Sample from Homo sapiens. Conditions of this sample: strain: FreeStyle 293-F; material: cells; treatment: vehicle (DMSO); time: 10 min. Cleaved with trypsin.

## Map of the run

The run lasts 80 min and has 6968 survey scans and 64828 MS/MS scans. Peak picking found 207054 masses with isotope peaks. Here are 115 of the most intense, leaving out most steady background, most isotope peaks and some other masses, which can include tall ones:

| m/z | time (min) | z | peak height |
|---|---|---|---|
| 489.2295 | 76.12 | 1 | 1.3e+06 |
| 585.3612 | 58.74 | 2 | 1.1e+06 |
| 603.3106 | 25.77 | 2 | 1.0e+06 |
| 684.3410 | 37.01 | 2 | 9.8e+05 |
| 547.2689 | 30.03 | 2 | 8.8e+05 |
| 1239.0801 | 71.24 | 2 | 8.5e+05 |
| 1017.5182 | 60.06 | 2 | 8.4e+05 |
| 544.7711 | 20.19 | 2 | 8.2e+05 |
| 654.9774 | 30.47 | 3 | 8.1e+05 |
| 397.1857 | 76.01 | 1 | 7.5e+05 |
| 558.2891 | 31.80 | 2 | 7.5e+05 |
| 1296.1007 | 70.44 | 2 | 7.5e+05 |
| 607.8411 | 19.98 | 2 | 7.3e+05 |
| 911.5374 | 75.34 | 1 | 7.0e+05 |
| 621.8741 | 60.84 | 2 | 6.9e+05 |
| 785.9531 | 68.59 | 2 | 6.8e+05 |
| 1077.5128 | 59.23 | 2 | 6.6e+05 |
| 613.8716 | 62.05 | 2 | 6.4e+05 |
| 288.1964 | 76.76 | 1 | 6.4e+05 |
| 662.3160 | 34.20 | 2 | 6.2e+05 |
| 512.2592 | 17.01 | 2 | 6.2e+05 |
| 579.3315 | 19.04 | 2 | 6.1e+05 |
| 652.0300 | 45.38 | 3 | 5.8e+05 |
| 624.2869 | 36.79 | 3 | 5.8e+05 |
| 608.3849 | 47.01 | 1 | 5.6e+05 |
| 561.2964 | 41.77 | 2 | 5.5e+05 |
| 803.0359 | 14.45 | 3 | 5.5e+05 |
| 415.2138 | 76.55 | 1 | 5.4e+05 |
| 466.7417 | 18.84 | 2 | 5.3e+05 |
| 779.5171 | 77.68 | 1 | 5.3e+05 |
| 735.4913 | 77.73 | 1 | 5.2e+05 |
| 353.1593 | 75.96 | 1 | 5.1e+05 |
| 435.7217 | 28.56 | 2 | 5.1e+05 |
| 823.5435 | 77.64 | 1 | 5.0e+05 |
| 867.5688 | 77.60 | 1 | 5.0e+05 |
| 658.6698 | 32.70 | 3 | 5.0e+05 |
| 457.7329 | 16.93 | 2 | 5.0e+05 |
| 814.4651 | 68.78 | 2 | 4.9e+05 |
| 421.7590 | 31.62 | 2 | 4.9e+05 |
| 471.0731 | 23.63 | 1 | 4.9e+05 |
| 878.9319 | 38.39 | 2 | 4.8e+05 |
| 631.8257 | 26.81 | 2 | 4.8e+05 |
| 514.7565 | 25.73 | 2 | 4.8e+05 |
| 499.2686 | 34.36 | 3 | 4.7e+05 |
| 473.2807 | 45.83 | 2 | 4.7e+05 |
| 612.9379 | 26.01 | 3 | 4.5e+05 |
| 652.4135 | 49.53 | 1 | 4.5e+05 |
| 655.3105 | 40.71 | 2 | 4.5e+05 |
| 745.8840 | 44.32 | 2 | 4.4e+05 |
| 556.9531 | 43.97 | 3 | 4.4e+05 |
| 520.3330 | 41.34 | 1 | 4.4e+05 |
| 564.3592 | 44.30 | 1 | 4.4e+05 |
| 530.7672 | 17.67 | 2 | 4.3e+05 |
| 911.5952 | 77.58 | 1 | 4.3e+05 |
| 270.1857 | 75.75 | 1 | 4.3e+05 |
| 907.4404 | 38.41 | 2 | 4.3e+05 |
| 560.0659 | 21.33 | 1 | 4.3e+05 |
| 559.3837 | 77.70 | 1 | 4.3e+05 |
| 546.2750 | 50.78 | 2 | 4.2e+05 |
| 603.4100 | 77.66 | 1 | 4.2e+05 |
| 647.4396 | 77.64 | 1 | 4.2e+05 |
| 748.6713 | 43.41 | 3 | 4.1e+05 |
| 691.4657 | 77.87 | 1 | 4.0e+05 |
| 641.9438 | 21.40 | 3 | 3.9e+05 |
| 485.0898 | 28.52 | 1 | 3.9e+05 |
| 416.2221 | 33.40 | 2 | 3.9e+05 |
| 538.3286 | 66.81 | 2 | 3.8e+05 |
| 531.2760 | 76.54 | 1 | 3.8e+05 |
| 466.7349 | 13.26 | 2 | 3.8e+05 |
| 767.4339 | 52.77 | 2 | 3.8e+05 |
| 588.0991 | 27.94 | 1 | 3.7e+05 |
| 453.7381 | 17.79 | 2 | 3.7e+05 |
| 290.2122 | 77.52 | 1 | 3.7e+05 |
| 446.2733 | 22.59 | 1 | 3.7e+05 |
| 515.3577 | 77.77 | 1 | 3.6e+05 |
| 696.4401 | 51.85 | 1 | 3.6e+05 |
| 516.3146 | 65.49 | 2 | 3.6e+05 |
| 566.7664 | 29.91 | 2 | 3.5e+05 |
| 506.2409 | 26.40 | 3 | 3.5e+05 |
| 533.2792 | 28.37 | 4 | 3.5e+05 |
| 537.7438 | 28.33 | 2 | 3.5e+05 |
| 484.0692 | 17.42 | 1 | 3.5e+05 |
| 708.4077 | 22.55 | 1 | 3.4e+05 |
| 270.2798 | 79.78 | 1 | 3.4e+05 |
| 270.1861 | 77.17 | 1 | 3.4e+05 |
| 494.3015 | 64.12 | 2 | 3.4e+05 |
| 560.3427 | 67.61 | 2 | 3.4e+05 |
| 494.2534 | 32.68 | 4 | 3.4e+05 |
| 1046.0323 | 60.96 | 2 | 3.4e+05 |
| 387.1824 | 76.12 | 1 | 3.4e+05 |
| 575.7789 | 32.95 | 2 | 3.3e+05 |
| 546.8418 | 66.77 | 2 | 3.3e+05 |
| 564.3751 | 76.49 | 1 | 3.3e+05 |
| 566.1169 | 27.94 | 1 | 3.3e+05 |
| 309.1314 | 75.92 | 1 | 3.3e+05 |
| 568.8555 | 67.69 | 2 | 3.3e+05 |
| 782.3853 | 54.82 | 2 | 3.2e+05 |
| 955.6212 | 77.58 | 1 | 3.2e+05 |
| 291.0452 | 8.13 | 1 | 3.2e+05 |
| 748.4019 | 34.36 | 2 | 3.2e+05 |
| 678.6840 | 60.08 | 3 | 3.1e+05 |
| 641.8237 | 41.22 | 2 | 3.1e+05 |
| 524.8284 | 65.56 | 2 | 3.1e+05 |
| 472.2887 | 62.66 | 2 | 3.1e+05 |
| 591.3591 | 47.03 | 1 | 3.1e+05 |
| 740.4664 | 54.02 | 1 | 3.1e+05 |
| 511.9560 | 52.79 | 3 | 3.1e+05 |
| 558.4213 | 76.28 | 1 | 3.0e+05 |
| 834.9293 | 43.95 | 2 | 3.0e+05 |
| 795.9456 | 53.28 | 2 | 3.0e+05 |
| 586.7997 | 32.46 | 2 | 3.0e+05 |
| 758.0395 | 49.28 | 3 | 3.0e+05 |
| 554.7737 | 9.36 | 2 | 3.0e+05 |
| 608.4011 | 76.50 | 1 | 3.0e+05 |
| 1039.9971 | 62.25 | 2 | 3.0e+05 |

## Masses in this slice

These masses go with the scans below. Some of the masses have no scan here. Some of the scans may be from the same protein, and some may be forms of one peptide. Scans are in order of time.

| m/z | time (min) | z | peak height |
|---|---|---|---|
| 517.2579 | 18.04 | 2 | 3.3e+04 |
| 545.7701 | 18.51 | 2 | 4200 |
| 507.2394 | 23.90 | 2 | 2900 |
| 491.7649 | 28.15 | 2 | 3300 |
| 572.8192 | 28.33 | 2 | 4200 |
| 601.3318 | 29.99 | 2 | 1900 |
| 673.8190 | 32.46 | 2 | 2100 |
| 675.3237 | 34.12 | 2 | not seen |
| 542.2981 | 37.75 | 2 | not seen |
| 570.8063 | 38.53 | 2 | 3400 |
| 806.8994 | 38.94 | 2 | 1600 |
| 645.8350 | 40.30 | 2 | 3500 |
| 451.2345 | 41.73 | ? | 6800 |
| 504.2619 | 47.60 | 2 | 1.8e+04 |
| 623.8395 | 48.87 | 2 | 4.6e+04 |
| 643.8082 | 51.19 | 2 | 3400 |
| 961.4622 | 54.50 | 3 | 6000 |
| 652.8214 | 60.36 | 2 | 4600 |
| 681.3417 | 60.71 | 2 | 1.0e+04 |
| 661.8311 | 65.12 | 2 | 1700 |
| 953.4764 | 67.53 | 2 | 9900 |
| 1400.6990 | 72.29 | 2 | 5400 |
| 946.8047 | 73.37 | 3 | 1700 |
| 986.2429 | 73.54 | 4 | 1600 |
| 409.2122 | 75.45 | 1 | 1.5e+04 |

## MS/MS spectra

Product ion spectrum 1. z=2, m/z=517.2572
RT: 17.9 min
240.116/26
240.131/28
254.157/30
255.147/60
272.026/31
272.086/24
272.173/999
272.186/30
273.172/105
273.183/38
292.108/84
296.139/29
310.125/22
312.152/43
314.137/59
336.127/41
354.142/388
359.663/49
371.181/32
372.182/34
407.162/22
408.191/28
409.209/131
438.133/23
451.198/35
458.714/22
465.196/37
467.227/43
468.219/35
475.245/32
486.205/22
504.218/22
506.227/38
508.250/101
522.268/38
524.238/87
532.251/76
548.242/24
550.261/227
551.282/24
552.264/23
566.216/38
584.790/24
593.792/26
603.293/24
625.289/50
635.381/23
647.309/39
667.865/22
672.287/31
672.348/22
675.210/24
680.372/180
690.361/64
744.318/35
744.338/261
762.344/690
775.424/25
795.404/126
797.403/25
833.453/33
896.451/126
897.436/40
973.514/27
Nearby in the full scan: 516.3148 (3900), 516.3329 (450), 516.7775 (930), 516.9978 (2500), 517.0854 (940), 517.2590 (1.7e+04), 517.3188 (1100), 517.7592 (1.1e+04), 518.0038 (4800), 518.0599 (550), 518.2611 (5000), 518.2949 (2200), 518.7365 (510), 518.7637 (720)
Assigned peaks: 272.173 -> y2 +PR, 680.372 -> y6, 795.404 -> y7 +D, 896.451 -> y8 +T, 354.142 -> b3 +HTD, 451.198 -> b4 +P, 550.261 -> b5 +V, 647.309 -> b6 +P, 762.344 -> b7 +D, 255.147 -> y2-NH3, 467.227 -> y4-NH3, 336.127 -> b3-H2O, 532.251 -> b5-H2O, 744.338 -> b7-H2O, 522.268 -> a5, 508.250 -> precursor-H2O++, 314.137 -> internal TDP, 409.209 -> internal DPVP
Best match: HTDPVPDPR
Chance of being right: 99%
Source protein: Sarcoplasmic/endoplasmic reticulum calcium ATPase 2 (ATP2A2, P16615)

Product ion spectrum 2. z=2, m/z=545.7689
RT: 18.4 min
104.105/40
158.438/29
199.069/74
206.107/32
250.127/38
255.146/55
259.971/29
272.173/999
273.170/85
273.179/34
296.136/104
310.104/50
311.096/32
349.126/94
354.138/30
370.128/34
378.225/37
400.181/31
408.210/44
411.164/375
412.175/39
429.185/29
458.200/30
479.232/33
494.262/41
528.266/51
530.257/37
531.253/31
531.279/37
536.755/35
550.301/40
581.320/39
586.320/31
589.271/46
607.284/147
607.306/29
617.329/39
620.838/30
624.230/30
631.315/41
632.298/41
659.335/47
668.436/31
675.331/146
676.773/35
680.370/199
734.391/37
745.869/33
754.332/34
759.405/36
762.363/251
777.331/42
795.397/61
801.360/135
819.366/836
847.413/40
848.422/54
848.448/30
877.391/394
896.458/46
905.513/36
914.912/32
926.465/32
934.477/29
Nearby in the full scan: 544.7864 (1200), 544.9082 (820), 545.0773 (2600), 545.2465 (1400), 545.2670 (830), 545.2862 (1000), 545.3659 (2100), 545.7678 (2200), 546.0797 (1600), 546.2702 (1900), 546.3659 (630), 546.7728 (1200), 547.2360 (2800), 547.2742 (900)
Against scan 1, this peptide measures about 57.02 Da heavier. Shared peaks include that scan's y2, y6, y7 and y8. Shifted by that mass: scan 1's b3 to 411.164, b5 to 607.284, b7 to 819.366.
Assigned peaks: 272.173 -> y2 +PR, 680.370 -> y6, 795.397 -> y7 +D, 896.458 -> y8 +T, 296.136 -> b2 +[Carbamidomethyl]-HT, 411.164 -> b3 +D, 607.284 -> b5 +PV, 819.366 -> b7 +PD, 255.146 -> y2-NH3, 589.271 -> b5-H2O, 801.360 -> b7-H2O
Best match: [Carbamidomethyl]-HTDPVPDPR
Chance of being right: 70%
Could also be: H[Carbamidomethyl]TDPVPDPR, probability 15%
Same sequence; the site is what is uncertain.
Source protein: Sarcoplasmic/endoplasmic reticulum calcium ATPase 2 (ATP2A2, P16615)

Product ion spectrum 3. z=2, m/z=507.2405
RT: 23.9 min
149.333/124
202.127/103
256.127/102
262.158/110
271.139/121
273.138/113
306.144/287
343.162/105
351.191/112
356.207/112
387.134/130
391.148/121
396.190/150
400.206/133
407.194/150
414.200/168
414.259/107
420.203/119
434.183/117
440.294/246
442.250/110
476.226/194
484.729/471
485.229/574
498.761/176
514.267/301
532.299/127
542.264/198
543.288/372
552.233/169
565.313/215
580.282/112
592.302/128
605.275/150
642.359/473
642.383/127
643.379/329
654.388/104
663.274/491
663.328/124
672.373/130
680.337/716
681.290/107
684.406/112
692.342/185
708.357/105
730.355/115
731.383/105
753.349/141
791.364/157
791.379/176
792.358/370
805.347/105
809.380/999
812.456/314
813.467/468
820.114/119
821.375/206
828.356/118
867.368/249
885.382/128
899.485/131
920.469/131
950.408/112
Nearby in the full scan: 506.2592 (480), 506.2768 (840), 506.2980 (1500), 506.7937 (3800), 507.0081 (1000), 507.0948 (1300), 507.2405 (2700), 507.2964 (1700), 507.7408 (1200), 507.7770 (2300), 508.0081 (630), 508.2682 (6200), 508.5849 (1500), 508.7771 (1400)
Assigned peaks: 565.313 -> y4, 680.337 -> y5 +D, 809.380 -> y6 +E, 605.275 -> b4, 867.368 -> b6 +FD, 434.183 -> b6++, 791.364 -> y6-H2O, 792.358 -> y6-NH3, 396.190 -> y6-H2O++, 306.144 -> a2
Best match: [Carbamidomethyl]-FEDRFDK
Chance of being right: 80%
Source protein: Transmembrane 9 superfamily member 3 (TM9SF3, Q9HD45), if the peptide is right

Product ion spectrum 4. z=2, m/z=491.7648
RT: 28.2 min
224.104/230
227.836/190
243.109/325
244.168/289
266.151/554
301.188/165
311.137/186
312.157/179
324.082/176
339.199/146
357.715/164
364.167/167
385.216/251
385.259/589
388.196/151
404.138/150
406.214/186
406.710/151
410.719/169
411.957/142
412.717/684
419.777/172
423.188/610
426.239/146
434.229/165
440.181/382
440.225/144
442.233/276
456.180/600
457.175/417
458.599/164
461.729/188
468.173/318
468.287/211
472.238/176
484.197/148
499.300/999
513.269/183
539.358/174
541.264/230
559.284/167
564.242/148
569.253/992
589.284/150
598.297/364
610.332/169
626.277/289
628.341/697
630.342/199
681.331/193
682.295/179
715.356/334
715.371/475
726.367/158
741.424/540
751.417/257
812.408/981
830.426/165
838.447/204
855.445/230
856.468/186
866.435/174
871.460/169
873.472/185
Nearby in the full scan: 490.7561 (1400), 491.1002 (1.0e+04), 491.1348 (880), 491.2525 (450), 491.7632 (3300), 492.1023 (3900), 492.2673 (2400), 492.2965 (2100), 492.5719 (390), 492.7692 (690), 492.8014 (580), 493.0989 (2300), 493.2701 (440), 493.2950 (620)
Assigned peaks: 244.168 -> y2 +PK, 715.356 -> y6, 812.408 -> y7 +P, 406.710 -> y7++, 626.277 -> b5, 468.287 -> y4-NH3
Best match: [Carbamidomethyl]-LPDDQIPK
Chance of being right: 40%
Source protein: ATP-dependent 6-phosphofructokinase, platelet type (PFKP, Q01813), if the peptide is right

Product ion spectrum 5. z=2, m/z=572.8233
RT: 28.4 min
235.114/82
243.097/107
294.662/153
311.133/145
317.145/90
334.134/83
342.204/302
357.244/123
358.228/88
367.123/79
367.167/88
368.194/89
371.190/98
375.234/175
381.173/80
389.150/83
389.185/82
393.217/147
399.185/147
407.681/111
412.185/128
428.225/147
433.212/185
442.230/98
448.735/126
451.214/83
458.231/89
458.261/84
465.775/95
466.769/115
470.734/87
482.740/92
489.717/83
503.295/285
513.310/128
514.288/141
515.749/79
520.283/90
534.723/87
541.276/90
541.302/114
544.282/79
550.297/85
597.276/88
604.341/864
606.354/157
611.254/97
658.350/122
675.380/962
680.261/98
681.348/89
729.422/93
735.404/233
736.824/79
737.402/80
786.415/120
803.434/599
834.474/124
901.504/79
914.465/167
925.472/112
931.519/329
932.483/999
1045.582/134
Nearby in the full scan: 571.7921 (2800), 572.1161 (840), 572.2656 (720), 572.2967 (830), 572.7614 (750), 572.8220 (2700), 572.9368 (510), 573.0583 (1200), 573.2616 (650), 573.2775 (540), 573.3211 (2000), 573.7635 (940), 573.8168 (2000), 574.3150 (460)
Assigned peaks: 375.234 -> y3 +SLR, 503.295 -> y4 +Q, 604.341 -> y5 +T, 675.380 -> y6 +A, 803.434 -> y7 +Q, 932.483 -> y8 +E, 1045.582 -> y9 +L, 342.204 -> b3 +VLE, 541.302 -> b5 +QA, 658.350 -> y6-NH3, 786.415 -> y7-NH3, 393.217 -> y7-H2O++, 914.465 -> y8-H2O, 458.231 -> y8-NH3++, 514.288 -> y9-H2O++, 317.145 -> internal TQS, 371.190 -> internal LEQ, 442.230 -> internal LEQA
Best match: VLEQATQSLR
Chance of being right: 99%
Source protein: Dymeclin (DYM, Q7RTS9)

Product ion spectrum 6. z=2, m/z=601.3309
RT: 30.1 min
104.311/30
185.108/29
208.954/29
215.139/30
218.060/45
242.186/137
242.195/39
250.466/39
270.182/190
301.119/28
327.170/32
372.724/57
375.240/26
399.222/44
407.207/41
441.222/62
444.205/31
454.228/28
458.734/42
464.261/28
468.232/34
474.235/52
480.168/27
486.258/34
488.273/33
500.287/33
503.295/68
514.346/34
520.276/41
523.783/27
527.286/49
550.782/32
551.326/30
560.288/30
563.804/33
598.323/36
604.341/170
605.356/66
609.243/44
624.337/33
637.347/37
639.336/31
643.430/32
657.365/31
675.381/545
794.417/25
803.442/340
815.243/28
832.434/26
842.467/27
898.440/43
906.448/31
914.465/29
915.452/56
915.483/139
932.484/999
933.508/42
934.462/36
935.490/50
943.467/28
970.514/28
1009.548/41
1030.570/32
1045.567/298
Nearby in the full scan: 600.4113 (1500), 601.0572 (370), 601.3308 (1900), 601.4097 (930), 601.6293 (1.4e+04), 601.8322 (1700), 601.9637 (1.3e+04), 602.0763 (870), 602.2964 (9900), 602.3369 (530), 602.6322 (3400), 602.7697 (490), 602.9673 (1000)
Against scan 5, the neutral mass is about 57.02 Da heavier. Shared peaks include scan 5's y3, y4, y5, y6, y7, y8 and y9. Shifted by that mass: that scan's b3 to 399.222, b5 to 598.323.
Assigned peaks: 375.240 -> y3 +SLR, 503.295 -> y4 +Q, 604.341 -> y5 +T, 675.381 -> y6 +A, 803.442 -> y7 +Q, 932.484 -> y8 +E, 1045.567 -> y9 +L, 270.182 -> b2 +[Carbamidomethyl]-VL, 399.222 -> b3 +E, 527.286 -> b4 +Q, 598.323 -> b5 +A, 914.465 -> b8 +TQS, 657.365 -> y6-H2O, 915.452 -> y8-NH3, 1009.548 -> b9-H2O, 242.186 -> a2
Best match: [Carbamidomethyl]-VLEQATQSLR
Chance of being right: 85%
Source protein: Dymeclin (DYM, Q7RTS9)

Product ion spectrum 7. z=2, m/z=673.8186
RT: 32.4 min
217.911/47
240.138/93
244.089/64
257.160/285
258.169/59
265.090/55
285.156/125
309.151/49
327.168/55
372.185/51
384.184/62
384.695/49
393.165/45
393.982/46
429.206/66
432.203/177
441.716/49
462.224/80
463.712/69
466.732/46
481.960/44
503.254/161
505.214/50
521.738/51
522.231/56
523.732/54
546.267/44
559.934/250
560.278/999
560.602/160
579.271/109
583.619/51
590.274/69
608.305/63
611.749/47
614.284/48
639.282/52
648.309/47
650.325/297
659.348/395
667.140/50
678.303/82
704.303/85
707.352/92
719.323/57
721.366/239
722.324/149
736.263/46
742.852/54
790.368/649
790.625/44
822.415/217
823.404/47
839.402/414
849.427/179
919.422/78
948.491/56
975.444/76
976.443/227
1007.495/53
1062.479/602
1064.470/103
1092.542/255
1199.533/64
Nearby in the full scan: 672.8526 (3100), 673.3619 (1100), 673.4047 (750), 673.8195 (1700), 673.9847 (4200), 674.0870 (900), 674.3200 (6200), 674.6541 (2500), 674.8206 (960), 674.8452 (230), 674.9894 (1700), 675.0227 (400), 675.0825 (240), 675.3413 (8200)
Assigned peaks: 432.203 -> y3 +PC[Carbamidomethyl]R, 579.271 -> y4 +F, 790.368 -> y6 +PN, 975.444 -> y8 +GQ, 1062.479 -> y9 +S, 285.156 -> b2 +[Carbamidomethyl]-NL, 372.185 -> b3 +S, 429.206 -> b4 +G, 257.160 -> a2
Best match: [Carbamidomethyl]-NLSGQPNFPC[Carbamidomethyl]R
Chance of being right: 65%
Source protein: Transmembrane 9 superfamily member 3 (TM9SF3, Q9HD45), if the peptide is right

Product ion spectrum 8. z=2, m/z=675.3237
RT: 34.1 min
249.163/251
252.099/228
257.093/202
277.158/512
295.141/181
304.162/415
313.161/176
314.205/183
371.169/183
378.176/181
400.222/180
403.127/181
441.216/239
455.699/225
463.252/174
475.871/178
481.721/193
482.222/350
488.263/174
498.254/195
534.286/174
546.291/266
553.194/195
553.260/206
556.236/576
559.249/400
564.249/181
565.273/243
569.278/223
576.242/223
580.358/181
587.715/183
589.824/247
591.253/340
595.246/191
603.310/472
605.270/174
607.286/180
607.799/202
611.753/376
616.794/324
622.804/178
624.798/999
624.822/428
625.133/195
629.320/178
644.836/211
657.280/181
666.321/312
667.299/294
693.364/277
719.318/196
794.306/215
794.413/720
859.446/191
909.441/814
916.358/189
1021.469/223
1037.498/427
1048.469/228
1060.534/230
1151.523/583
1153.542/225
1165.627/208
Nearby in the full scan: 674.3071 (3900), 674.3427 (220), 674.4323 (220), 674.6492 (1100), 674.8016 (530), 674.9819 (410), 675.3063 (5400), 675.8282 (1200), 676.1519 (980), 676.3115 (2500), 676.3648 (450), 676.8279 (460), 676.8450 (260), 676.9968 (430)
Assigned peaks: 304.162 -> y2 +ER, 693.364 -> y5 +EFL, 794.413 -> y6 +T, 909.441 -> y7 +D, 1037.498 -> y8 +Q, 1151.523 -> y9 +N, 624.798 -> y10++ +P, 441.216 -> b4, 556.236 -> b5 +D, 657.280 -> b6 +T, 400.222 -> y3-NH3, 295.141 -> b3-H2O, 916.358 -> b8-NH3, 666.321 -> precursor-H2O++
Best match: TPNQDTEFLER
Chance of being right: 98%
Source protein: Paraneoplastic antigen Ma2 (PNMA2, Q9UL42)

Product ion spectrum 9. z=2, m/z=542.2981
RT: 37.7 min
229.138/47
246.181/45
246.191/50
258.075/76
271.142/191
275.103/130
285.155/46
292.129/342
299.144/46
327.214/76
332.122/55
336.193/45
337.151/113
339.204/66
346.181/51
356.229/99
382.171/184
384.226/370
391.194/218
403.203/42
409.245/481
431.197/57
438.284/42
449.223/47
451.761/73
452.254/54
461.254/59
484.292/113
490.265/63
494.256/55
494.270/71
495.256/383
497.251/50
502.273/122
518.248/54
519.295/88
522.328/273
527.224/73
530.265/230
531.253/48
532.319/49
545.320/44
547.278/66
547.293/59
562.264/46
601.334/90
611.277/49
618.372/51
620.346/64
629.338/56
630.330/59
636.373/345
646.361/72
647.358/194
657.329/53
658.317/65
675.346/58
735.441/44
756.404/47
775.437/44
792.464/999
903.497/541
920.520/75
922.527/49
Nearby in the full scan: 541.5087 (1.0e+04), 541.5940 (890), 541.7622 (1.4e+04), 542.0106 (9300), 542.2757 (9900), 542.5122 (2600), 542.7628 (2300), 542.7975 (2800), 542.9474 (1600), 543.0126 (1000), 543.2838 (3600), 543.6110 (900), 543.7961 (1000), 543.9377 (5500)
Assigned peaks: 246.181 -> y2 +VK, 409.245 -> y3 +Y, 522.328 -> y4 +L, 636.373 -> y5 +N, 735.441 -> y6 +V, 792.464 -> y7 +G, 920.520 -> y8 +Q, 292.129 -> b2 +YQ, 562.264 -> b5 +GVN, 675.346 -> b6 +L, 775.437 -> y7-NH3, 903.497 -> y8-NH3, 452.254 -> y8-NH3++, 275.103 -> b2-NH3, 332.122 -> b3-NH3, 431.197 -> b4-NH3, 657.329 -> b6-H2O, 658.317 -> b6-NH3, 271.142 -> internal GVN, 285.155 -> internal QGV, 384.226 -> internal GVNL, 490.265 -> internal VNLY
Best match: YQGVNLYVK
Chance of being right: 99%
Source protein: Polyadenylate-binding protein 1 (PABPC1, P11940) (or a close relative)

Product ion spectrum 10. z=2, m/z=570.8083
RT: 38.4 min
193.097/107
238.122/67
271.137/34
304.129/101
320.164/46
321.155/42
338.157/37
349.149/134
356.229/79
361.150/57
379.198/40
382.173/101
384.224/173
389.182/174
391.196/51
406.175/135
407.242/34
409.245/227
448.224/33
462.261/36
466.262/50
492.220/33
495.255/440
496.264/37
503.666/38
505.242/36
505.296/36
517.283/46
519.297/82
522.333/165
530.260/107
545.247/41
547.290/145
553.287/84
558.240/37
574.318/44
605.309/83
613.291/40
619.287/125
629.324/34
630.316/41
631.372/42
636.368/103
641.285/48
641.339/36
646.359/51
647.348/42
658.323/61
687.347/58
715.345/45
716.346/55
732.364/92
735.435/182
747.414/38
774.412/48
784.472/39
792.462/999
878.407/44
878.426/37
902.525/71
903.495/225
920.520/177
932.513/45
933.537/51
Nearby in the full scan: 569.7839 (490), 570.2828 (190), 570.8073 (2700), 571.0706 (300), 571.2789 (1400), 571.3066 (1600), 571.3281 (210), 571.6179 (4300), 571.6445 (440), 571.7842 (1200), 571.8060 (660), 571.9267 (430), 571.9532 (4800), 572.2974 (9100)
Relative to scan 9, this peptide measures about 57.02 Da heavier. Shared peaks include scan 9's y3, y4, y5, y6, y7 and y8. Shifted by that mass: scan 9's b2 to 349.149, b5 to 619.287, b6 to 732.364.
Assigned peaks: 409.245 -> y3 +YVK, 522.333 -> y4 +L, 636.368 -> y5 +N, 735.435 -> y6 +V, 792.462 -> y7 +G, 920.520 -> y8 +Q, 349.149 -> b2 +[Carbamidomethyl]-YQ, 406.175 -> b3 +G, 505.242 -> b4 +V, 619.287 -> b5 +N, 732.364 -> b6 +L, 505.296 -> y4-NH3, 903.495 -> y8-NH3, 715.345 -> b6-NH3, 878.407 -> b7-NH3, 193.097 -> a1, 321.155 -> a2, 384.224 -> internal GVNL, 391.196 -> internal NLY
Best match: [Carbamidomethyl]-YQGVNLYVK
Chance of being right: 90%
Source protein: Polyadenylate-binding protein 1 (PABPC1, P11940) (or a close relative)

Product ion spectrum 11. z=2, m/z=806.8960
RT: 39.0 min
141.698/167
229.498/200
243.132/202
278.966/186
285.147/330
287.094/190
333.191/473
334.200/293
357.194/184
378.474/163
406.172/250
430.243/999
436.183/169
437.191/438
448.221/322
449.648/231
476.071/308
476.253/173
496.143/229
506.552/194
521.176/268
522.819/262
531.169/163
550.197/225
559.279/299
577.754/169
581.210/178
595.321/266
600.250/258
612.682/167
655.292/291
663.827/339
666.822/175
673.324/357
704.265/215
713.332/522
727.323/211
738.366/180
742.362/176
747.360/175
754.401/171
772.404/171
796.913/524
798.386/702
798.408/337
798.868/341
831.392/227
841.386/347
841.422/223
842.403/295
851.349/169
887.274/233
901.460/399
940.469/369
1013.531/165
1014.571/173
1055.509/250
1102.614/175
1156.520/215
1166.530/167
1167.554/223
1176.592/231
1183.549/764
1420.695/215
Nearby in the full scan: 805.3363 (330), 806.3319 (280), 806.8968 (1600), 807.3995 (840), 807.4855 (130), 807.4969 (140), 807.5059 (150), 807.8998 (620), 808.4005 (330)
Assigned peaks: 333.191 -> y2 +WK, 430.243 -> y3 +P, 559.279 -> y4 +E, 673.324 -> y5 +N, 772.404 -> y6 +V, 1013.531 -> y8 +IQ, 1176.592 -> y9 +Y, 738.366 -> y12++ +GNQ, 437.191 -> b4, 600.250 -> b5 +Y, 713.332 -> b6 +I, 841.386 -> b7 +Q, 940.469 -> b8 +V, 1183.549 -> b10 +NE, 754.401 -> y6-H2O, 1166.530 -> b10-NH3, 798.386 -> precursor-NH3++, 406.172 -> internal NQY
Best match: HGNQYIQVNEPWK
Chance of being right: 99%
Source protein: Methionine--tRNA ligase, cytoplasmic (MARS1, P56192)

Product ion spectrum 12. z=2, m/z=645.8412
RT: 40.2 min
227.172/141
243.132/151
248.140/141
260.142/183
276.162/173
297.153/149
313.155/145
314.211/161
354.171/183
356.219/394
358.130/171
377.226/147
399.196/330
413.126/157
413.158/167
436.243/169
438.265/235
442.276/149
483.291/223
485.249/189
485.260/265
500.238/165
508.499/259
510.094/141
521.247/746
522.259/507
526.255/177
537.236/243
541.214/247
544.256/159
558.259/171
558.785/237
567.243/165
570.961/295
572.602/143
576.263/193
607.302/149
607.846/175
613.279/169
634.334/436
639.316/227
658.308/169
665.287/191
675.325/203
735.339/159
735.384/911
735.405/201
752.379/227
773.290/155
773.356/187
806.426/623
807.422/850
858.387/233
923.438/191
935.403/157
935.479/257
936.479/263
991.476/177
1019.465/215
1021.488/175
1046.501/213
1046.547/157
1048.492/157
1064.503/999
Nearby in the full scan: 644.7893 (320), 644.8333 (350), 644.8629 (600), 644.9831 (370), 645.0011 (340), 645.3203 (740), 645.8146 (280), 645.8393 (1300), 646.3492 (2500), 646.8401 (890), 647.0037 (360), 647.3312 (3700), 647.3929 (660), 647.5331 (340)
Assigned peaks: 521.247 -> y4, 634.334 -> y5 +I, 735.384 -> y6 +T, 806.426 -> y7 +A, 935.479 -> y8 +E, 1064.503 -> y9 +E, 227.172 -> b2 +LL, 356.219 -> b3 +E, 485.260 -> b4 +E, 1046.501 -> y9-H2O, 936.479 -> y8 iso1
Best match: LLEEATISVC[Carbamidomethyl]R
Chance of being right: 99%
Source protein: Dymeclin (DYM, Q7RTS9)

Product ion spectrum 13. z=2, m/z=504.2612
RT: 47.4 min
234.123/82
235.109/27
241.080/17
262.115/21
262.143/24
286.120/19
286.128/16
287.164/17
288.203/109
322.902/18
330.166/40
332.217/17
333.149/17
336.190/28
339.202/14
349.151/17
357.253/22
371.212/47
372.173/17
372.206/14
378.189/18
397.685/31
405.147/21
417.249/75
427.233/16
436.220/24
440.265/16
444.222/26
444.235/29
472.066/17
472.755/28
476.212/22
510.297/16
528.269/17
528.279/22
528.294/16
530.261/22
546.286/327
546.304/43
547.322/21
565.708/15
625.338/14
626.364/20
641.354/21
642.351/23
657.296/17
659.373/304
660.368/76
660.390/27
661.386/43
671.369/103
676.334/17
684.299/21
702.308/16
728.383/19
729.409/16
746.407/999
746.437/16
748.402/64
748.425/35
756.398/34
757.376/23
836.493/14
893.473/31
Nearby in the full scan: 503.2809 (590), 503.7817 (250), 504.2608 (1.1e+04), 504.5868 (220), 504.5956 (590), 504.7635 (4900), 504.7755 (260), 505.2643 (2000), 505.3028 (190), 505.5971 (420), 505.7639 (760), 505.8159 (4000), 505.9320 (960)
Assigned peaks: 288.203 -> y2 +LR, 417.249 -> y3 +E, 546.286 -> y4 +E, 659.373 -> y5 +L, 746.407 -> y6 +S, 893.473 -> y7 +F, 262.115 -> b2 +[Carbamidomethyl]-GF, 349.151 -> b3 +S, 528.279 -> y4-H2O, 641.354 -> y5-H2O, 642.351 -> y5-NH3, 444.222 -> b4-H2O, 702.308 -> b6-H2O, 234.123 -> a2, 235.109 -> internal FS, 330.166 -> internal SLE
Best match: [Carbamidomethyl]-GFSLEELR
Chance of being right: 85%
Source protein: Large ribosomal subunit protein eL13 (RPL13, P26373)

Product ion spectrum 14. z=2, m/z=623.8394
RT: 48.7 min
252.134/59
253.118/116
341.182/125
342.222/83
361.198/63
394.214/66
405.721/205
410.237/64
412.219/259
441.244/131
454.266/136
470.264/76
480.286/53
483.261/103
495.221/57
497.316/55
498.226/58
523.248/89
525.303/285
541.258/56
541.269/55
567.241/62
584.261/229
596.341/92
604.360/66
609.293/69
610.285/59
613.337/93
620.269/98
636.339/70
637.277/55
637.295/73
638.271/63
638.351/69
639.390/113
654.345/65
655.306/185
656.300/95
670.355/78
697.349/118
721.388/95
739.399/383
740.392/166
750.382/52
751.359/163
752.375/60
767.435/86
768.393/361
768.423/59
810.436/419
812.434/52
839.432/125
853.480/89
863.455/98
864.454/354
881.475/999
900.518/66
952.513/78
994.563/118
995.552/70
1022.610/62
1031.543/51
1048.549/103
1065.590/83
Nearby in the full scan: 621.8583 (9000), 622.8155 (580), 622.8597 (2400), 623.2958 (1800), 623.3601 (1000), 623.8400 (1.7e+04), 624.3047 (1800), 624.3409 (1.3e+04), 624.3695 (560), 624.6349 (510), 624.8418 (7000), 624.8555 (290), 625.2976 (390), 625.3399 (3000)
Assigned peaks: no assignments
Best match: no reliable match

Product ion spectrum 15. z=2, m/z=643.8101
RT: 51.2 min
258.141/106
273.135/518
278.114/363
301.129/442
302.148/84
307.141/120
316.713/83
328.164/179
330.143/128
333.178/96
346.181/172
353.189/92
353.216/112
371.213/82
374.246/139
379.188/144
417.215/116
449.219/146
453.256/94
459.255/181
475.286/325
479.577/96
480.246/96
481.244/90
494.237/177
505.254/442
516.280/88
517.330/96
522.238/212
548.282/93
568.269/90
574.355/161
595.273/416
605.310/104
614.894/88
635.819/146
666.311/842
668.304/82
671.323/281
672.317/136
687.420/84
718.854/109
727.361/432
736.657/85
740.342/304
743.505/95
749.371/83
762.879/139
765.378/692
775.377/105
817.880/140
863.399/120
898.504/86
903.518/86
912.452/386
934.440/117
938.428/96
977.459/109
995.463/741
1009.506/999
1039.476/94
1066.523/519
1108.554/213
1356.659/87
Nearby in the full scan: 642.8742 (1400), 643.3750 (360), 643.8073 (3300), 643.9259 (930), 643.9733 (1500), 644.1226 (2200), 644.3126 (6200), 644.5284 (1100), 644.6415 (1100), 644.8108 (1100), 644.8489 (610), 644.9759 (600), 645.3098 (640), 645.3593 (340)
Assigned peaks: 333.178 -> y3 +ADK, 480.246 -> y4 +F, 595.273 -> y5 +D, 666.311 -> y6 +A, 765.378 -> y7 +V, 912.452 -> y8 +F, 1009.506 -> y9 +P, 505.254 -> y9++, 1066.523 -> y10 +G, 278.114 -> b2 +[Carbamidomethyl]-YG, 522.238 -> b4 +PF, 494.237 -> a4, 302.148 -> internal GPF
Best match: [Carbamidomethyl]-YGPFVADFADK
Chance of being right: 90%
Source protein: ATP synthase peripheral stalk subunit b, mitochondrial (ATP5PB, P24539)

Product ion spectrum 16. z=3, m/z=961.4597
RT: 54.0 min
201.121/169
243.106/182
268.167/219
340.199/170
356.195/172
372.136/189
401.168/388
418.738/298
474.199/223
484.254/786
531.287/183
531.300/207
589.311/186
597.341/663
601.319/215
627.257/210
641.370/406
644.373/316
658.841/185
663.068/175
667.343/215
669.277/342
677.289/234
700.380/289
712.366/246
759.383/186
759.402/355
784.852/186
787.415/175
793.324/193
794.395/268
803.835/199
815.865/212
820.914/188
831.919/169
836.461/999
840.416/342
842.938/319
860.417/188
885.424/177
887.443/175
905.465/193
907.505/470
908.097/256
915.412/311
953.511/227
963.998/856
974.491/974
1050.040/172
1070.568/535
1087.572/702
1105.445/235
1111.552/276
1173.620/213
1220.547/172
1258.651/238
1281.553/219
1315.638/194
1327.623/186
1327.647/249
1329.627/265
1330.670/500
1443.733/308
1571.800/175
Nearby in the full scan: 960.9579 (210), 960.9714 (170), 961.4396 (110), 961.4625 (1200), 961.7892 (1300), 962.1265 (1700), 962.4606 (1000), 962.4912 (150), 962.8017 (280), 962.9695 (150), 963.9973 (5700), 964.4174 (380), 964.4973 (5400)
Assigned peaks: 836.461 -> y7, 418.738 -> y7++, 907.505 -> y8 +A, 1070.568 -> y9 +Y, 1258.651 -> y11 +ST, 1315.638 -> y12 +G, 1327.623 -> y24++, 885.424 -> y24+++, 401.168 -> b4, 1105.445 -> b10, 201.121 -> a2
Best match: VEGDTC[Carbamidomethyl]SLNEFTITGSTYAPIGEVH[Carbamidomethyl]K
Chance of being right: 30%
Could also be: VEGDTC[Carbamidomethyl]SLNEFTITGSTYAPIGE[Carbamidomethyl]VHK, probability 10%
Same sequence; the site is what is uncertain.
Source protein: Sarcoplasmic/endoplasmic reticulum calcium ATPase 2 (ATP2A2, P16615), if the peptide is right

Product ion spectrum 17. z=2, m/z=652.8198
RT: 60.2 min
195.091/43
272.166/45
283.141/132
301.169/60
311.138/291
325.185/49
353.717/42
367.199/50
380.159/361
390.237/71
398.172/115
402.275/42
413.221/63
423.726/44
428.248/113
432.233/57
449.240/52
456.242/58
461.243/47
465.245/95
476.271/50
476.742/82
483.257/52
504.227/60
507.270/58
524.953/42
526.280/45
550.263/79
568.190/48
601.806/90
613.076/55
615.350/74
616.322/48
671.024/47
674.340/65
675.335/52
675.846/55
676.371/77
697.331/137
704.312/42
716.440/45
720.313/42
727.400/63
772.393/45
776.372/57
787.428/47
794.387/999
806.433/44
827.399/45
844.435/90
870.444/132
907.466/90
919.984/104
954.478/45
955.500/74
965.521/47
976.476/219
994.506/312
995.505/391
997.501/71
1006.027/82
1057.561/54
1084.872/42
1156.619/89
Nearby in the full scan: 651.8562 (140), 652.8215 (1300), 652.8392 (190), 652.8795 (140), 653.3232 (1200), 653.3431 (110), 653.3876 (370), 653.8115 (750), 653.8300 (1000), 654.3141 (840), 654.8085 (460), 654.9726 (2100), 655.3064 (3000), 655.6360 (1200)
Assigned peaks: 390.237 -> y4, 550.263 -> y5 +C[Carbamidomethyl], 697.331 -> y6 +F, 794.387 -> y7 +P, 907.466 -> y8 +L, 994.506 -> y9 +S, 311.138 -> b2 +YF, 398.172 -> b3 +S, 776.372 -> y7-H2O, 976.476 -> y9-H2O, 380.159 -> b3-H2O, 283.141 -> a2, 504.227 -> internal PFC[Carbamidomethyl]V, 995.505 -> y9 iso1
Best match: YFSLPFC[Carbamidomethyl]VGSK
Chance of being right: 99%
Source protein: Transmembrane 9 superfamily member 3 (TM9SF3, Q9HD45)

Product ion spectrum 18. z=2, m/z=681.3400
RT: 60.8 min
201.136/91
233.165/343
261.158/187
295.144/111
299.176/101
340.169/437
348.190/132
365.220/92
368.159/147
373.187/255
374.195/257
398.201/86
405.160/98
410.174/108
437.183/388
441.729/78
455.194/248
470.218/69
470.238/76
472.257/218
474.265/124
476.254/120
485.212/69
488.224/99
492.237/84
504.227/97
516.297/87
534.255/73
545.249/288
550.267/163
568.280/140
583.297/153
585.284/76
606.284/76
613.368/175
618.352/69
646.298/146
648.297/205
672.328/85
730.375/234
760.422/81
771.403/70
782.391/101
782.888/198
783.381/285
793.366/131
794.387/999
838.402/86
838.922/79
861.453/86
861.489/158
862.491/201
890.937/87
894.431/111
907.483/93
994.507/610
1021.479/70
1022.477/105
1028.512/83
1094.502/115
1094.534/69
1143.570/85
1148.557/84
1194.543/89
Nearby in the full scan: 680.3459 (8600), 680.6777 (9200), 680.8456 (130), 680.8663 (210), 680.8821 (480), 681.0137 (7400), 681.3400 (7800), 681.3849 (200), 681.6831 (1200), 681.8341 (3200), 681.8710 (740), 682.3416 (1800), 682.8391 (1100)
Assigned peaks: 550.267 -> y5, 794.387 -> y7 +PF, 907.483 -> y8 +L, 994.507 -> y9 +S, 368.159 -> b2 +[Carbamidomethyl]-YF, 455.194 -> b3 +S, 568.280 -> b4 +L, 437.183 -> b3-H2O, 340.169 -> a2, 672.328 -> precursor-H2O++, 348.190 -> internal FSL, 405.160 -> internal PFC[Carbamidomethyl], 504.227 -> internal PFC[Carbamidomethyl]V
Best match: [Carbamidomethyl]-YFSLPFC[Carbamidomethyl]VGSK
Chance of being right: 35%
Source protein: Transmembrane 9 superfamily member 3 (TM9SF3, Q9HD45), if the peptide is right

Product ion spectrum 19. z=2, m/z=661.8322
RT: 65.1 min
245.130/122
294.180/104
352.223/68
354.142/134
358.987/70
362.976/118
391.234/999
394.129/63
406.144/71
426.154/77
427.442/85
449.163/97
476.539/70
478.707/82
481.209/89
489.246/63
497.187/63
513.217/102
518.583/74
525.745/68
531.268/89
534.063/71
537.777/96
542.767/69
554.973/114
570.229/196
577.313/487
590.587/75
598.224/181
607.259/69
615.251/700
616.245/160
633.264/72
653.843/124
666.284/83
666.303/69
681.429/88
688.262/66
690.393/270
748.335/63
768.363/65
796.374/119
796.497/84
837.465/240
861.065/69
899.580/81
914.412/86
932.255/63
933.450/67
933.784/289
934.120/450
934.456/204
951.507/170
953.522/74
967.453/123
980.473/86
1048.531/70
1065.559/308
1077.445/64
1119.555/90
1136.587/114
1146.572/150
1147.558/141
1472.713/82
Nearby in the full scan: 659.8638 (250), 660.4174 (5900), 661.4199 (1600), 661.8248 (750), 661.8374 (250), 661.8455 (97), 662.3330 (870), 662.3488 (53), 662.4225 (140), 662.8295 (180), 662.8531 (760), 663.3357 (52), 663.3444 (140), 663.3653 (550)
Assigned peaks: 294.180 -> y2 +FK, 391.234 -> y3 +P, 577.313 -> y4 +W, 690.393 -> y5 +L, 837.465 -> y6 +F, 951.507 -> y7 +N, 1065.559 -> y8 +N, 1136.587 -> y9 +A, 633.264 -> b5, 1048.531 -> y8-NH3, 1119.555 -> y9-NH3, 354.142 -> b3-H2O, 615.251 -> b5-H2O, 914.412 -> b7-H2O, 245.130 -> internal PF, 489.246 -> internal NNFL
Best match: [Carbamidomethyl]-EANNFLWPFK
Chance of being right: 80%
Could also be: E[Carbamidomethyl]ANNFLWPFK, probability 10%
Same sequence; the site is what is uncertain.
Source protein: Large ribosomal subunit protein uL30 (RPL7, P18124)

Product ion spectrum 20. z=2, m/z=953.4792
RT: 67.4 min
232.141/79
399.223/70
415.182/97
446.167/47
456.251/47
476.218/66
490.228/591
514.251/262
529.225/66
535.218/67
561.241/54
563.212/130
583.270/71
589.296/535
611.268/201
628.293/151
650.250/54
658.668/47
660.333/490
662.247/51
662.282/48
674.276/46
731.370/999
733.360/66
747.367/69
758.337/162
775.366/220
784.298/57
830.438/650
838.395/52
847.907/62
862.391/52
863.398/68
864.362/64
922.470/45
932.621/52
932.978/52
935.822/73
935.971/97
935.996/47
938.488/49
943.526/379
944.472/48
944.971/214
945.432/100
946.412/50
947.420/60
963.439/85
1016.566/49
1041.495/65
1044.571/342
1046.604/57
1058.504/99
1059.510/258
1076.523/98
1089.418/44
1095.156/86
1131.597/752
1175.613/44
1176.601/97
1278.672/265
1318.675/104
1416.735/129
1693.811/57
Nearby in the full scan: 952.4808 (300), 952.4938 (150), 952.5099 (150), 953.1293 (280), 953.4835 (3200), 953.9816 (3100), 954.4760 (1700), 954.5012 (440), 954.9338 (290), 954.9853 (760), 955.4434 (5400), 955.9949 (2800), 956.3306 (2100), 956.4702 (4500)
Assigned peaks: 232.141 -> y2 +GR, 490.228 -> y4 +EE, 589.296 -> y5 +V, 660.333 -> y6 +A, 731.370 -> y7 +A, 830.438 -> y8 +V, 943.526 -> y9 +I, 1044.571 -> y10 +T, 1131.597 -> y11 +S, 1278.672 -> y12 +F, 1693.811 -> y16, 399.223 -> b4, 514.251 -> b5 +D, 628.293 -> b6 +N, 775.366 -> b7 +F, 862.391 -> b8 +S, 963.439 -> b9 +T, 1076.523 -> b10 +I, 1175.613 -> b11 +V, 1416.735 -> b14 +AAV, 838.395 -> y16-H2O++, 611.268 -> b6-NH3, 758.337 -> b7-NH3, 945.432 -> b9-H2O, 946.412 -> b9-NH3, 1058.504 -> b10-H2O, 1059.510 -> b10-NH3, 747.367 -> a7, 944.472 -> precursor-H2O++, 944.971 -> precursor-NH3++, 415.182 -> internal LADD, 947.420 -> b9-NH3 iso1
Best match: VLADDNFSTIVAAVEEGR
Chance of being right: 99%
Source protein: Sarcoplasmic/endoplasmic reticulum calcium ATPase 2 (ATP2A2, P16615) (or a close relative)

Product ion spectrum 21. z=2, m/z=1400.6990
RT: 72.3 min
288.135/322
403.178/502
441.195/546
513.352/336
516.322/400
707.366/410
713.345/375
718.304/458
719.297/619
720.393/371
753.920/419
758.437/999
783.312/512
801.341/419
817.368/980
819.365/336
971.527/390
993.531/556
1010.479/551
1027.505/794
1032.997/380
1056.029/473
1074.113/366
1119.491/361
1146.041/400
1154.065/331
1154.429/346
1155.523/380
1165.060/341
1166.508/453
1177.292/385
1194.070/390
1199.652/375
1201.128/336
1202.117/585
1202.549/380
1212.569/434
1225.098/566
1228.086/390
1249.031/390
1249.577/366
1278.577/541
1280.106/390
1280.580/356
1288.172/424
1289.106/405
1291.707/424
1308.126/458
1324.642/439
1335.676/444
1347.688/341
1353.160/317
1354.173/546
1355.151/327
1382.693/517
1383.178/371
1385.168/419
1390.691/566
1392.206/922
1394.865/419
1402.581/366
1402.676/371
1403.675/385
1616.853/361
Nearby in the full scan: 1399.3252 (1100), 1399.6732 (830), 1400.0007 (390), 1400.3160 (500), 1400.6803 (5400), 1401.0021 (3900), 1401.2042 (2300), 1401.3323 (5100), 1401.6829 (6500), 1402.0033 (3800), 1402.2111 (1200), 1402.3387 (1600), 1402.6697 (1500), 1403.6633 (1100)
Assigned peaks: 516.322 -> y4, 758.437 -> y6 +IE, 1199.652 -> y10, 718.304 -> b7, 817.368 -> b8 +V, 1027.505 -> b10 +PL, 1402.676 -> b13 +PDY, 1010.479 -> b10-NH3, 1392.206 -> precursor-NH3++, 1403.675 -> b13 iso1
Best match: [Carbamidomethyl]-GSLSSNDVPLPDYAQDLNVIEEVIR
Chance of being right: 30%
Source protein: Dymeclin (DYM, Q7RTS9), if the peptide is right

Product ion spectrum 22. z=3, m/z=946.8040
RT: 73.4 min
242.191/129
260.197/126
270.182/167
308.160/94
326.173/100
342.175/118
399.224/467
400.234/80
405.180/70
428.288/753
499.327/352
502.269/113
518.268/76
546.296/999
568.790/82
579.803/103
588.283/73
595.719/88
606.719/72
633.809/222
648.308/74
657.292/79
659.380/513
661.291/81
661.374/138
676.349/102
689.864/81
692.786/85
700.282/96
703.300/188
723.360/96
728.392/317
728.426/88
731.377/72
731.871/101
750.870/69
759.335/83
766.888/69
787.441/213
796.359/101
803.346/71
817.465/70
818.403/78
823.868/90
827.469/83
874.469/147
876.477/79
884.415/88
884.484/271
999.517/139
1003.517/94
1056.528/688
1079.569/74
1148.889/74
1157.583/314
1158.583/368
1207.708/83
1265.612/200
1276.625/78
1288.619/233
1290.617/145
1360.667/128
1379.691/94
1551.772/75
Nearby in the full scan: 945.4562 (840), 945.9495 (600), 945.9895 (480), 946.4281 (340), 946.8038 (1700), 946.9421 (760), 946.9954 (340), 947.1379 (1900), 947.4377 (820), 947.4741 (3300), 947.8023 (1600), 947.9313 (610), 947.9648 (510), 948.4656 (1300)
Assigned peaks: 260.197 -> y2 +LK, 428.288 -> y4 +PA, 499.327 -> y5 +A, 728.392 -> y7 +ND, 827.469 -> y8 +V, 884.484 -> y9 +G, 999.517 -> y10 +D, 1056.528 -> y11 +G, 1157.583 -> y12 +T, 1288.619 -> y13 +M, 270.182 -> b2 +[Carbamidomethyl]-IV, 399.224 -> b3 +E, 546.296 -> b4 +F, 659.380 -> b5 +L, 787.441 -> b6 +Q, 874.469 -> b7 +S, 1265.612 -> b10 +FDE, 1003.517 -> b8-H2O, 1360.667 -> b11-H2O, 242.191 -> a2, 405.180 -> internal TAMT, 1158.583 -> y12 iso1
Best match: [Carbamidomethyl]-IVEFLQSFDEITAMTGDGVNDAPALK
Chance of being right: 75%
Source protein: Sarcoplasmic/endoplasmic reticulum calcium ATPase 2 (ATP2A2, P16615), if the peptide is right

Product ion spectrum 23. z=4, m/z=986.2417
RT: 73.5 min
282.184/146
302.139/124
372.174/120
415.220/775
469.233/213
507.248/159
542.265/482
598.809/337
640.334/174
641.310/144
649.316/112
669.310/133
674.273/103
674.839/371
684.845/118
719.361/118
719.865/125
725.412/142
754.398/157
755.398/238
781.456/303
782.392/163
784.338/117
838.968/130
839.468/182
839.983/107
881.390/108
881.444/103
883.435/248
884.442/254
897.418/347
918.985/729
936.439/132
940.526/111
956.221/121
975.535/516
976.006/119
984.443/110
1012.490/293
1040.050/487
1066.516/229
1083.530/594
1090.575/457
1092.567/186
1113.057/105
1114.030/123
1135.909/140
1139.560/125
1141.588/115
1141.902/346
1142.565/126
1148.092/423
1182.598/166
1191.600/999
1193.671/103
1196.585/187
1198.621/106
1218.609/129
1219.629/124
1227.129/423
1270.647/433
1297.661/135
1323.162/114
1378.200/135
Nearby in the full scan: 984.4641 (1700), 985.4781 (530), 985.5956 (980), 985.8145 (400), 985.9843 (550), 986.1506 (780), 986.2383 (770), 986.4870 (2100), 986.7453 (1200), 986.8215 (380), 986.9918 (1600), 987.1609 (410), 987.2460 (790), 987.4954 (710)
Assigned peaks: 940.526 -> y8, 1092.567 -> y19++, 1323.162 -> y24++, 415.220 -> b4, 641.310 -> b6 +PE, 754.398 -> b7 +L, 883.435 -> b8 +E, 1012.490 -> b9 +E, 1083.530 -> b10 +A, 1196.585 -> b11 +L, 1297.661 -> b12 +T, 1191.600 -> y21-H2O++, 1270.647 -> y23-H2O++, 282.184 -> b3-H2O, 469.233 -> internal PELE, 669.310 -> internal PELEEA, 884.442 -> b8 iso1
Best match: VSLDPELEEALTSASDTELC[Carbamidomethyl]DLAAILGM[Carbamidomethyl]HNLITNTK
Chance of being right: 15%
Could also be: VSLDPELEEALTSASDTE[Carbamidomethyl]LC[Carbamidomethyl]DLAAILGMHNLITNTK, probability 10%; VSLDPELEEALTSASDTELC[Carbamidomethyl]D[Carbamidomethyl]LAAILGMHNLITNTK, probability 10%
Same sequence; the site is what is uncertain.
Source protein: Tropomodulin-3 (TMOD3, Q9NYL9), if the peptide is right

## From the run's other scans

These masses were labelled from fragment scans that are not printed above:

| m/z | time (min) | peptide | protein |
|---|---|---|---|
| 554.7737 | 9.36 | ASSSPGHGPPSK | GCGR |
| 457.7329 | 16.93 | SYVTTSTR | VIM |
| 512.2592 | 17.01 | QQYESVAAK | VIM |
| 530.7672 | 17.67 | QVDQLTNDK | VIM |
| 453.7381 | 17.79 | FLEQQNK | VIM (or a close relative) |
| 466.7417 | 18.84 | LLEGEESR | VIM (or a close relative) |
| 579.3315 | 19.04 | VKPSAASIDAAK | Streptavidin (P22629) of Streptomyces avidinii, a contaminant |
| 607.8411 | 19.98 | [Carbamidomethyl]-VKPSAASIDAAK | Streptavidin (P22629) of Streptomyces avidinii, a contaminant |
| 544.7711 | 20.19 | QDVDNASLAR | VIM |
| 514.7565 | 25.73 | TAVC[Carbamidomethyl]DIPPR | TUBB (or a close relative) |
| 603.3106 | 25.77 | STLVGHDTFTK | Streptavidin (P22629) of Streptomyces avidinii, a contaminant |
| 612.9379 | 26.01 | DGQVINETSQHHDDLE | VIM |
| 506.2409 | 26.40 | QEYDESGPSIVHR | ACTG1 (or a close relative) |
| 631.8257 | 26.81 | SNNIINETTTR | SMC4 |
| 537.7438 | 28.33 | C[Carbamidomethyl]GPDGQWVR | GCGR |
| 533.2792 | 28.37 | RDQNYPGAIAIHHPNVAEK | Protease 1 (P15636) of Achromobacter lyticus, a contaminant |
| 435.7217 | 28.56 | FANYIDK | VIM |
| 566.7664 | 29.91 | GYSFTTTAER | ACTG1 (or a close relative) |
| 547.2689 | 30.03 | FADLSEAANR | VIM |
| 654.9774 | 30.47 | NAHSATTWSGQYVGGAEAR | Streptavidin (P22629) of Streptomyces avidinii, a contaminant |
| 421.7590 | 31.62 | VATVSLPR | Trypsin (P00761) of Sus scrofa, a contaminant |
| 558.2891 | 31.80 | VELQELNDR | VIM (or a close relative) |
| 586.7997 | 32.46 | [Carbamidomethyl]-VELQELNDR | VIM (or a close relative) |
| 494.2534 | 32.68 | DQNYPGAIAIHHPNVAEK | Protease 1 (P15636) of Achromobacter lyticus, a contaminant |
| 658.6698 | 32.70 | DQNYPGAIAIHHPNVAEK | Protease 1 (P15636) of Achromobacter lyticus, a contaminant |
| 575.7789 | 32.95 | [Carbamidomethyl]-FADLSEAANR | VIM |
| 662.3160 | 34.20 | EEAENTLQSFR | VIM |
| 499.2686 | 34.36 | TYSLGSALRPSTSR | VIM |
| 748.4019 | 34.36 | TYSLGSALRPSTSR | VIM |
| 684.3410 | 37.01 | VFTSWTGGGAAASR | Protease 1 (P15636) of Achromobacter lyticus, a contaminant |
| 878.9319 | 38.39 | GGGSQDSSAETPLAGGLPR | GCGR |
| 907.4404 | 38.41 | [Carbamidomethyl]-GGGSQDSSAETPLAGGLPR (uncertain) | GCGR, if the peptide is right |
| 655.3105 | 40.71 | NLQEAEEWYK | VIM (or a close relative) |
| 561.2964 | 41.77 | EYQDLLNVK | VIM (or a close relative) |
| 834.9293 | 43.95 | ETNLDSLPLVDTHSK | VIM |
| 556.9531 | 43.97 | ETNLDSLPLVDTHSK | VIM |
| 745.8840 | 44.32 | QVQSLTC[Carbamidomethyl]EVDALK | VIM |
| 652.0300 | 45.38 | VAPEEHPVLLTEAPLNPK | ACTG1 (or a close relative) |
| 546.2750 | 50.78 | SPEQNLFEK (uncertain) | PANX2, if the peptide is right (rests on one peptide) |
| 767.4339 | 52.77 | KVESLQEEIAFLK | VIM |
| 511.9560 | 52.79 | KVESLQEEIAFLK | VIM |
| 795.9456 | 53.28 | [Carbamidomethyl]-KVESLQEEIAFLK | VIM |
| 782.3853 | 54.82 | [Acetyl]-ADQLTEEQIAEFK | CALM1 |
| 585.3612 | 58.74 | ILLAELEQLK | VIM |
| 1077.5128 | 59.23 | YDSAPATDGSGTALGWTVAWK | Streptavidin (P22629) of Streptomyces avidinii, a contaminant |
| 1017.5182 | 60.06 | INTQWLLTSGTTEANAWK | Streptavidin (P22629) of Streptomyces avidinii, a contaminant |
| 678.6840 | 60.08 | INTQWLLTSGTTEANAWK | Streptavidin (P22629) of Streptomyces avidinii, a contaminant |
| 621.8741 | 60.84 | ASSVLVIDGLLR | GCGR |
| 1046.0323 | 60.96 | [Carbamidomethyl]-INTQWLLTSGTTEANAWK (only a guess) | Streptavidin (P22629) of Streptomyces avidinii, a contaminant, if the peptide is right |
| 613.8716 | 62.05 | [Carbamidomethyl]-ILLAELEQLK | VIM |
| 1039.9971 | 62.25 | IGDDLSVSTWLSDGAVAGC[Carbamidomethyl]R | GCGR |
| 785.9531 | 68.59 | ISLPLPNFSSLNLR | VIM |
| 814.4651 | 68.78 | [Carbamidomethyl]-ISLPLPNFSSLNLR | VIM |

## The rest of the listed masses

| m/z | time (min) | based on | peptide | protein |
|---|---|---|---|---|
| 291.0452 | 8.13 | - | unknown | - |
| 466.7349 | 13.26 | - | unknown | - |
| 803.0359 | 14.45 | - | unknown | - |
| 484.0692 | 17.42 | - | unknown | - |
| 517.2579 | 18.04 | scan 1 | HTDPVPDPR | ATP2A2 |
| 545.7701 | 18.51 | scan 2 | [Carbamidomethyl]-HTDPVPDPR (site uncertain) | ATP2A2 |
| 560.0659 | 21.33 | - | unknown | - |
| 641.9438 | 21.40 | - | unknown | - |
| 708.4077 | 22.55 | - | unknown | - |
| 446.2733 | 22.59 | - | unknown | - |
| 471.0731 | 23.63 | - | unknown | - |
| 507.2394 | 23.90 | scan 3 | [Carbamidomethyl]-FEDRFDK (uncertain) | TM9SF3, if the peptide is right |
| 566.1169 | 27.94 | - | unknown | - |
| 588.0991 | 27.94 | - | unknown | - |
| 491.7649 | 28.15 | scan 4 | [Carbamidomethyl]-LPDDQIPK (only a guess) | PFKP, if the peptide is right |
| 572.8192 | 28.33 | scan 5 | VLEQATQSLR | DYM |
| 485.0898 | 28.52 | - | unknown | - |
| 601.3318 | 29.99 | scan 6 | [Carbamidomethyl]-VLEQATQSLR | DYM |
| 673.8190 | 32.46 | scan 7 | [Carbamidomethyl]-NLSGQPNFPC[Carbamidomethyl]R (uncertain) | TM9SF3, if the peptide is right |
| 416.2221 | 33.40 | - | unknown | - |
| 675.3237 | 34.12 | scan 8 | TPNQDTEFLER | PNMA2 |
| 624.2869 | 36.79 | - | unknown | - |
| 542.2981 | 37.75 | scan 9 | YQGVNLYVK | PABPC1 (or a close relative) |
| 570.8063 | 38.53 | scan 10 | [Carbamidomethyl]-YQGVNLYVK | PABPC1 (or a close relative) |
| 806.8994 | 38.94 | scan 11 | HGNQYIQVNEPWK | MARS1 |
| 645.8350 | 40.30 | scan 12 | LLEEATISVC[Carbamidomethyl]R | DYM |
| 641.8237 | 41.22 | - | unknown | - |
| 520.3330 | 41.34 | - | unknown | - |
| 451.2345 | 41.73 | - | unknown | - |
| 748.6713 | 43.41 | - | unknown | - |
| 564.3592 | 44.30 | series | probably an ethoxylated polymer, in a series 44.026 Da apart in neutral mass | - |
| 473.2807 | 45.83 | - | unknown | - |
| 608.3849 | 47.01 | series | probably an ethoxylated polymer, in a series 44.026 Da apart in neutral mass | - |
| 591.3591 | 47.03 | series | probably an ethoxylated polymer, in a series 44.026 Da apart in neutral mass | - |
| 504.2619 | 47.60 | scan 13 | [Carbamidomethyl]-GFSLEELR | RPL13 |
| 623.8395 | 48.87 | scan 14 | unknown | - |
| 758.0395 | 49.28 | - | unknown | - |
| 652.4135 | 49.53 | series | probably an ethoxylated polymer, in a series 44.026 Da apart in neutral mass | - |
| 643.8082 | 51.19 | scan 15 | [Carbamidomethyl]-YGPFVADFADK | ATP5PB |
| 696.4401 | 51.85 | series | probably an ethoxylated polymer, in a series 44.026 Da apart in neutral mass | - |
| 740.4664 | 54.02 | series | probably an ethoxylated polymer, in a series 44.026 Da apart in neutral mass | - |
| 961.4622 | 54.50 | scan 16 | VEGDTC[Carbamidomethyl]SLNEFTITGSTYAPIGEVH[Carbamidomethyl]K (only a guess) | ATP2A2, if the peptide is right |
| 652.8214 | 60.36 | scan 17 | YFSLPFC[Carbamidomethyl]VGSK | TM9SF3 |
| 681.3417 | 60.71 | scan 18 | [Carbamidomethyl]-YFSLPFC[Carbamidomethyl]VGSK (only a guess) | TM9SF3, if the peptide is right |
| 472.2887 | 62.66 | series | probably an ethoxylated polymer, in a series 44.026 Da apart in neutral mass | - |
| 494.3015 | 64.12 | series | probably an ethoxylated polymer, in a series 44.026 Da apart in neutral mass | - |
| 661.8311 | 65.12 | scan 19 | [Carbamidomethyl]-EANNFLWPFK (site uncertain) | RPL7 |
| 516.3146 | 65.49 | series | probably an ethoxylated polymer, in a series 44.026 Da apart in neutral mass | - |
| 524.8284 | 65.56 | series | probably an ethoxylated polymer, in a series 44.026 Da apart in neutral mass | - |
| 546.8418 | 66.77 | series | probably an ethoxylated polymer, in a series 44.026 Da apart in neutral mass | - |
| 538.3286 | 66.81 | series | probably an ethoxylated polymer, in a series 44.026 Da apart in neutral mass | - |
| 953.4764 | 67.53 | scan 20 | VLADDNFSTIVAAVEEGR | ATP2A2 (or a close relative) |
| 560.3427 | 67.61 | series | probably an ethoxylated polymer, in a series 44.026 Da apart in neutral mass | - |
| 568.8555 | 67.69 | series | probably an ethoxylated polymer, in a series 44.026 Da apart in neutral mass | - |
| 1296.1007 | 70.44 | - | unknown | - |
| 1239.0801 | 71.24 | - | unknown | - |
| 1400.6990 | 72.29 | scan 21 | [Carbamidomethyl]-GSLSSNDVPLPDYAQDLNVIEEVIR (only a guess) | DYM, if the peptide is right |
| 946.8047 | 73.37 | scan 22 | [Carbamidomethyl]-IVEFLQSFDEITAMTGDGVNDAPALK (uncertain) | ATP2A2, if the peptide is right |
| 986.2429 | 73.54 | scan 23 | VSLDPELEEALTSASDTELC[Carbamidomethyl]DLAAILGM[Carbamidomethyl]HNLITNTK (only a guess) | TMOD3, if the peptide is right |
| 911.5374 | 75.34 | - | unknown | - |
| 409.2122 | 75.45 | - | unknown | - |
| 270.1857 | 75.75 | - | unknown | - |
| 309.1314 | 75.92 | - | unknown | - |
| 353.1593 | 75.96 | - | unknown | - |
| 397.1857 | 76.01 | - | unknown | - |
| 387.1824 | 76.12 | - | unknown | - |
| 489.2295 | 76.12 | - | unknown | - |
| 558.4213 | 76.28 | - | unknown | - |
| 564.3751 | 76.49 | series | probably an ethoxylated polymer, in a series 44.026 Da apart in neutral mass | - |
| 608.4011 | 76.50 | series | probably an ethoxylated polymer, in a series 44.026 Da apart in neutral mass | - |
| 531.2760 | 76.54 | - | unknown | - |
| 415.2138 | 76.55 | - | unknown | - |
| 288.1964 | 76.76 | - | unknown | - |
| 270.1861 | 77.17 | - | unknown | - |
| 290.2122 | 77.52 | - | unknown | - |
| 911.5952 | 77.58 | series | probably an ethoxylated polymer, in a series 44.026 Da apart in neutral mass | - |
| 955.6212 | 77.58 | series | probably an ethoxylated polymer, in a series 44.026 Da apart in neutral mass | - |
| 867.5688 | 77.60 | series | probably an ethoxylated polymer, in a series 44.026 Da apart in neutral mass | - |
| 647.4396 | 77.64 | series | probably an ethoxylated polymer, in a series 44.026 Da apart in neutral mass | - |
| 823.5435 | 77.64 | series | probably an ethoxylated polymer, in a series 44.026 Da apart in neutral mass | - |
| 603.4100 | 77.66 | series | probably an ethoxylated polymer, in a series 44.026 Da apart in neutral mass | - |
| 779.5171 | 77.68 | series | probably an ethoxylated polymer, in a series 44.026 Da apart in neutral mass | - |
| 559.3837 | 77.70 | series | probably an ethoxylated polymer, in a series 44.026 Da apart in neutral mass | - |
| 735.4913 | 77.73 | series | probably an ethoxylated polymer, in a series 44.026 Da apart in neutral mass | - |
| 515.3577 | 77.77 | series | probably an ethoxylated polymer, in a series 44.026 Da apart in neutral mass | - |
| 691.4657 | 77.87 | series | probably an ethoxylated polymer, in a series 44.026 Da apart in neutral mass | - |
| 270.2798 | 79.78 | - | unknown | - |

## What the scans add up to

- Scans 1, 2 and 20: 2 peptides of Sarcoplasmic/endoplasmic reticulum calcium ATPase 2 (ATP2A2, P16615). These scans cover residues 190-198 and 733-750 of its 1042 residues. 1 of the peptides could also come from a close relative. Scans 16 and 22 may belong here too.
- Scans 5, 6 and 12: 2 peptides of Dymeclin (DYM, Q7RTS9). These scans cover residues 52-62 and 499-508 of its 669 residues. Scan 21 may belong here too.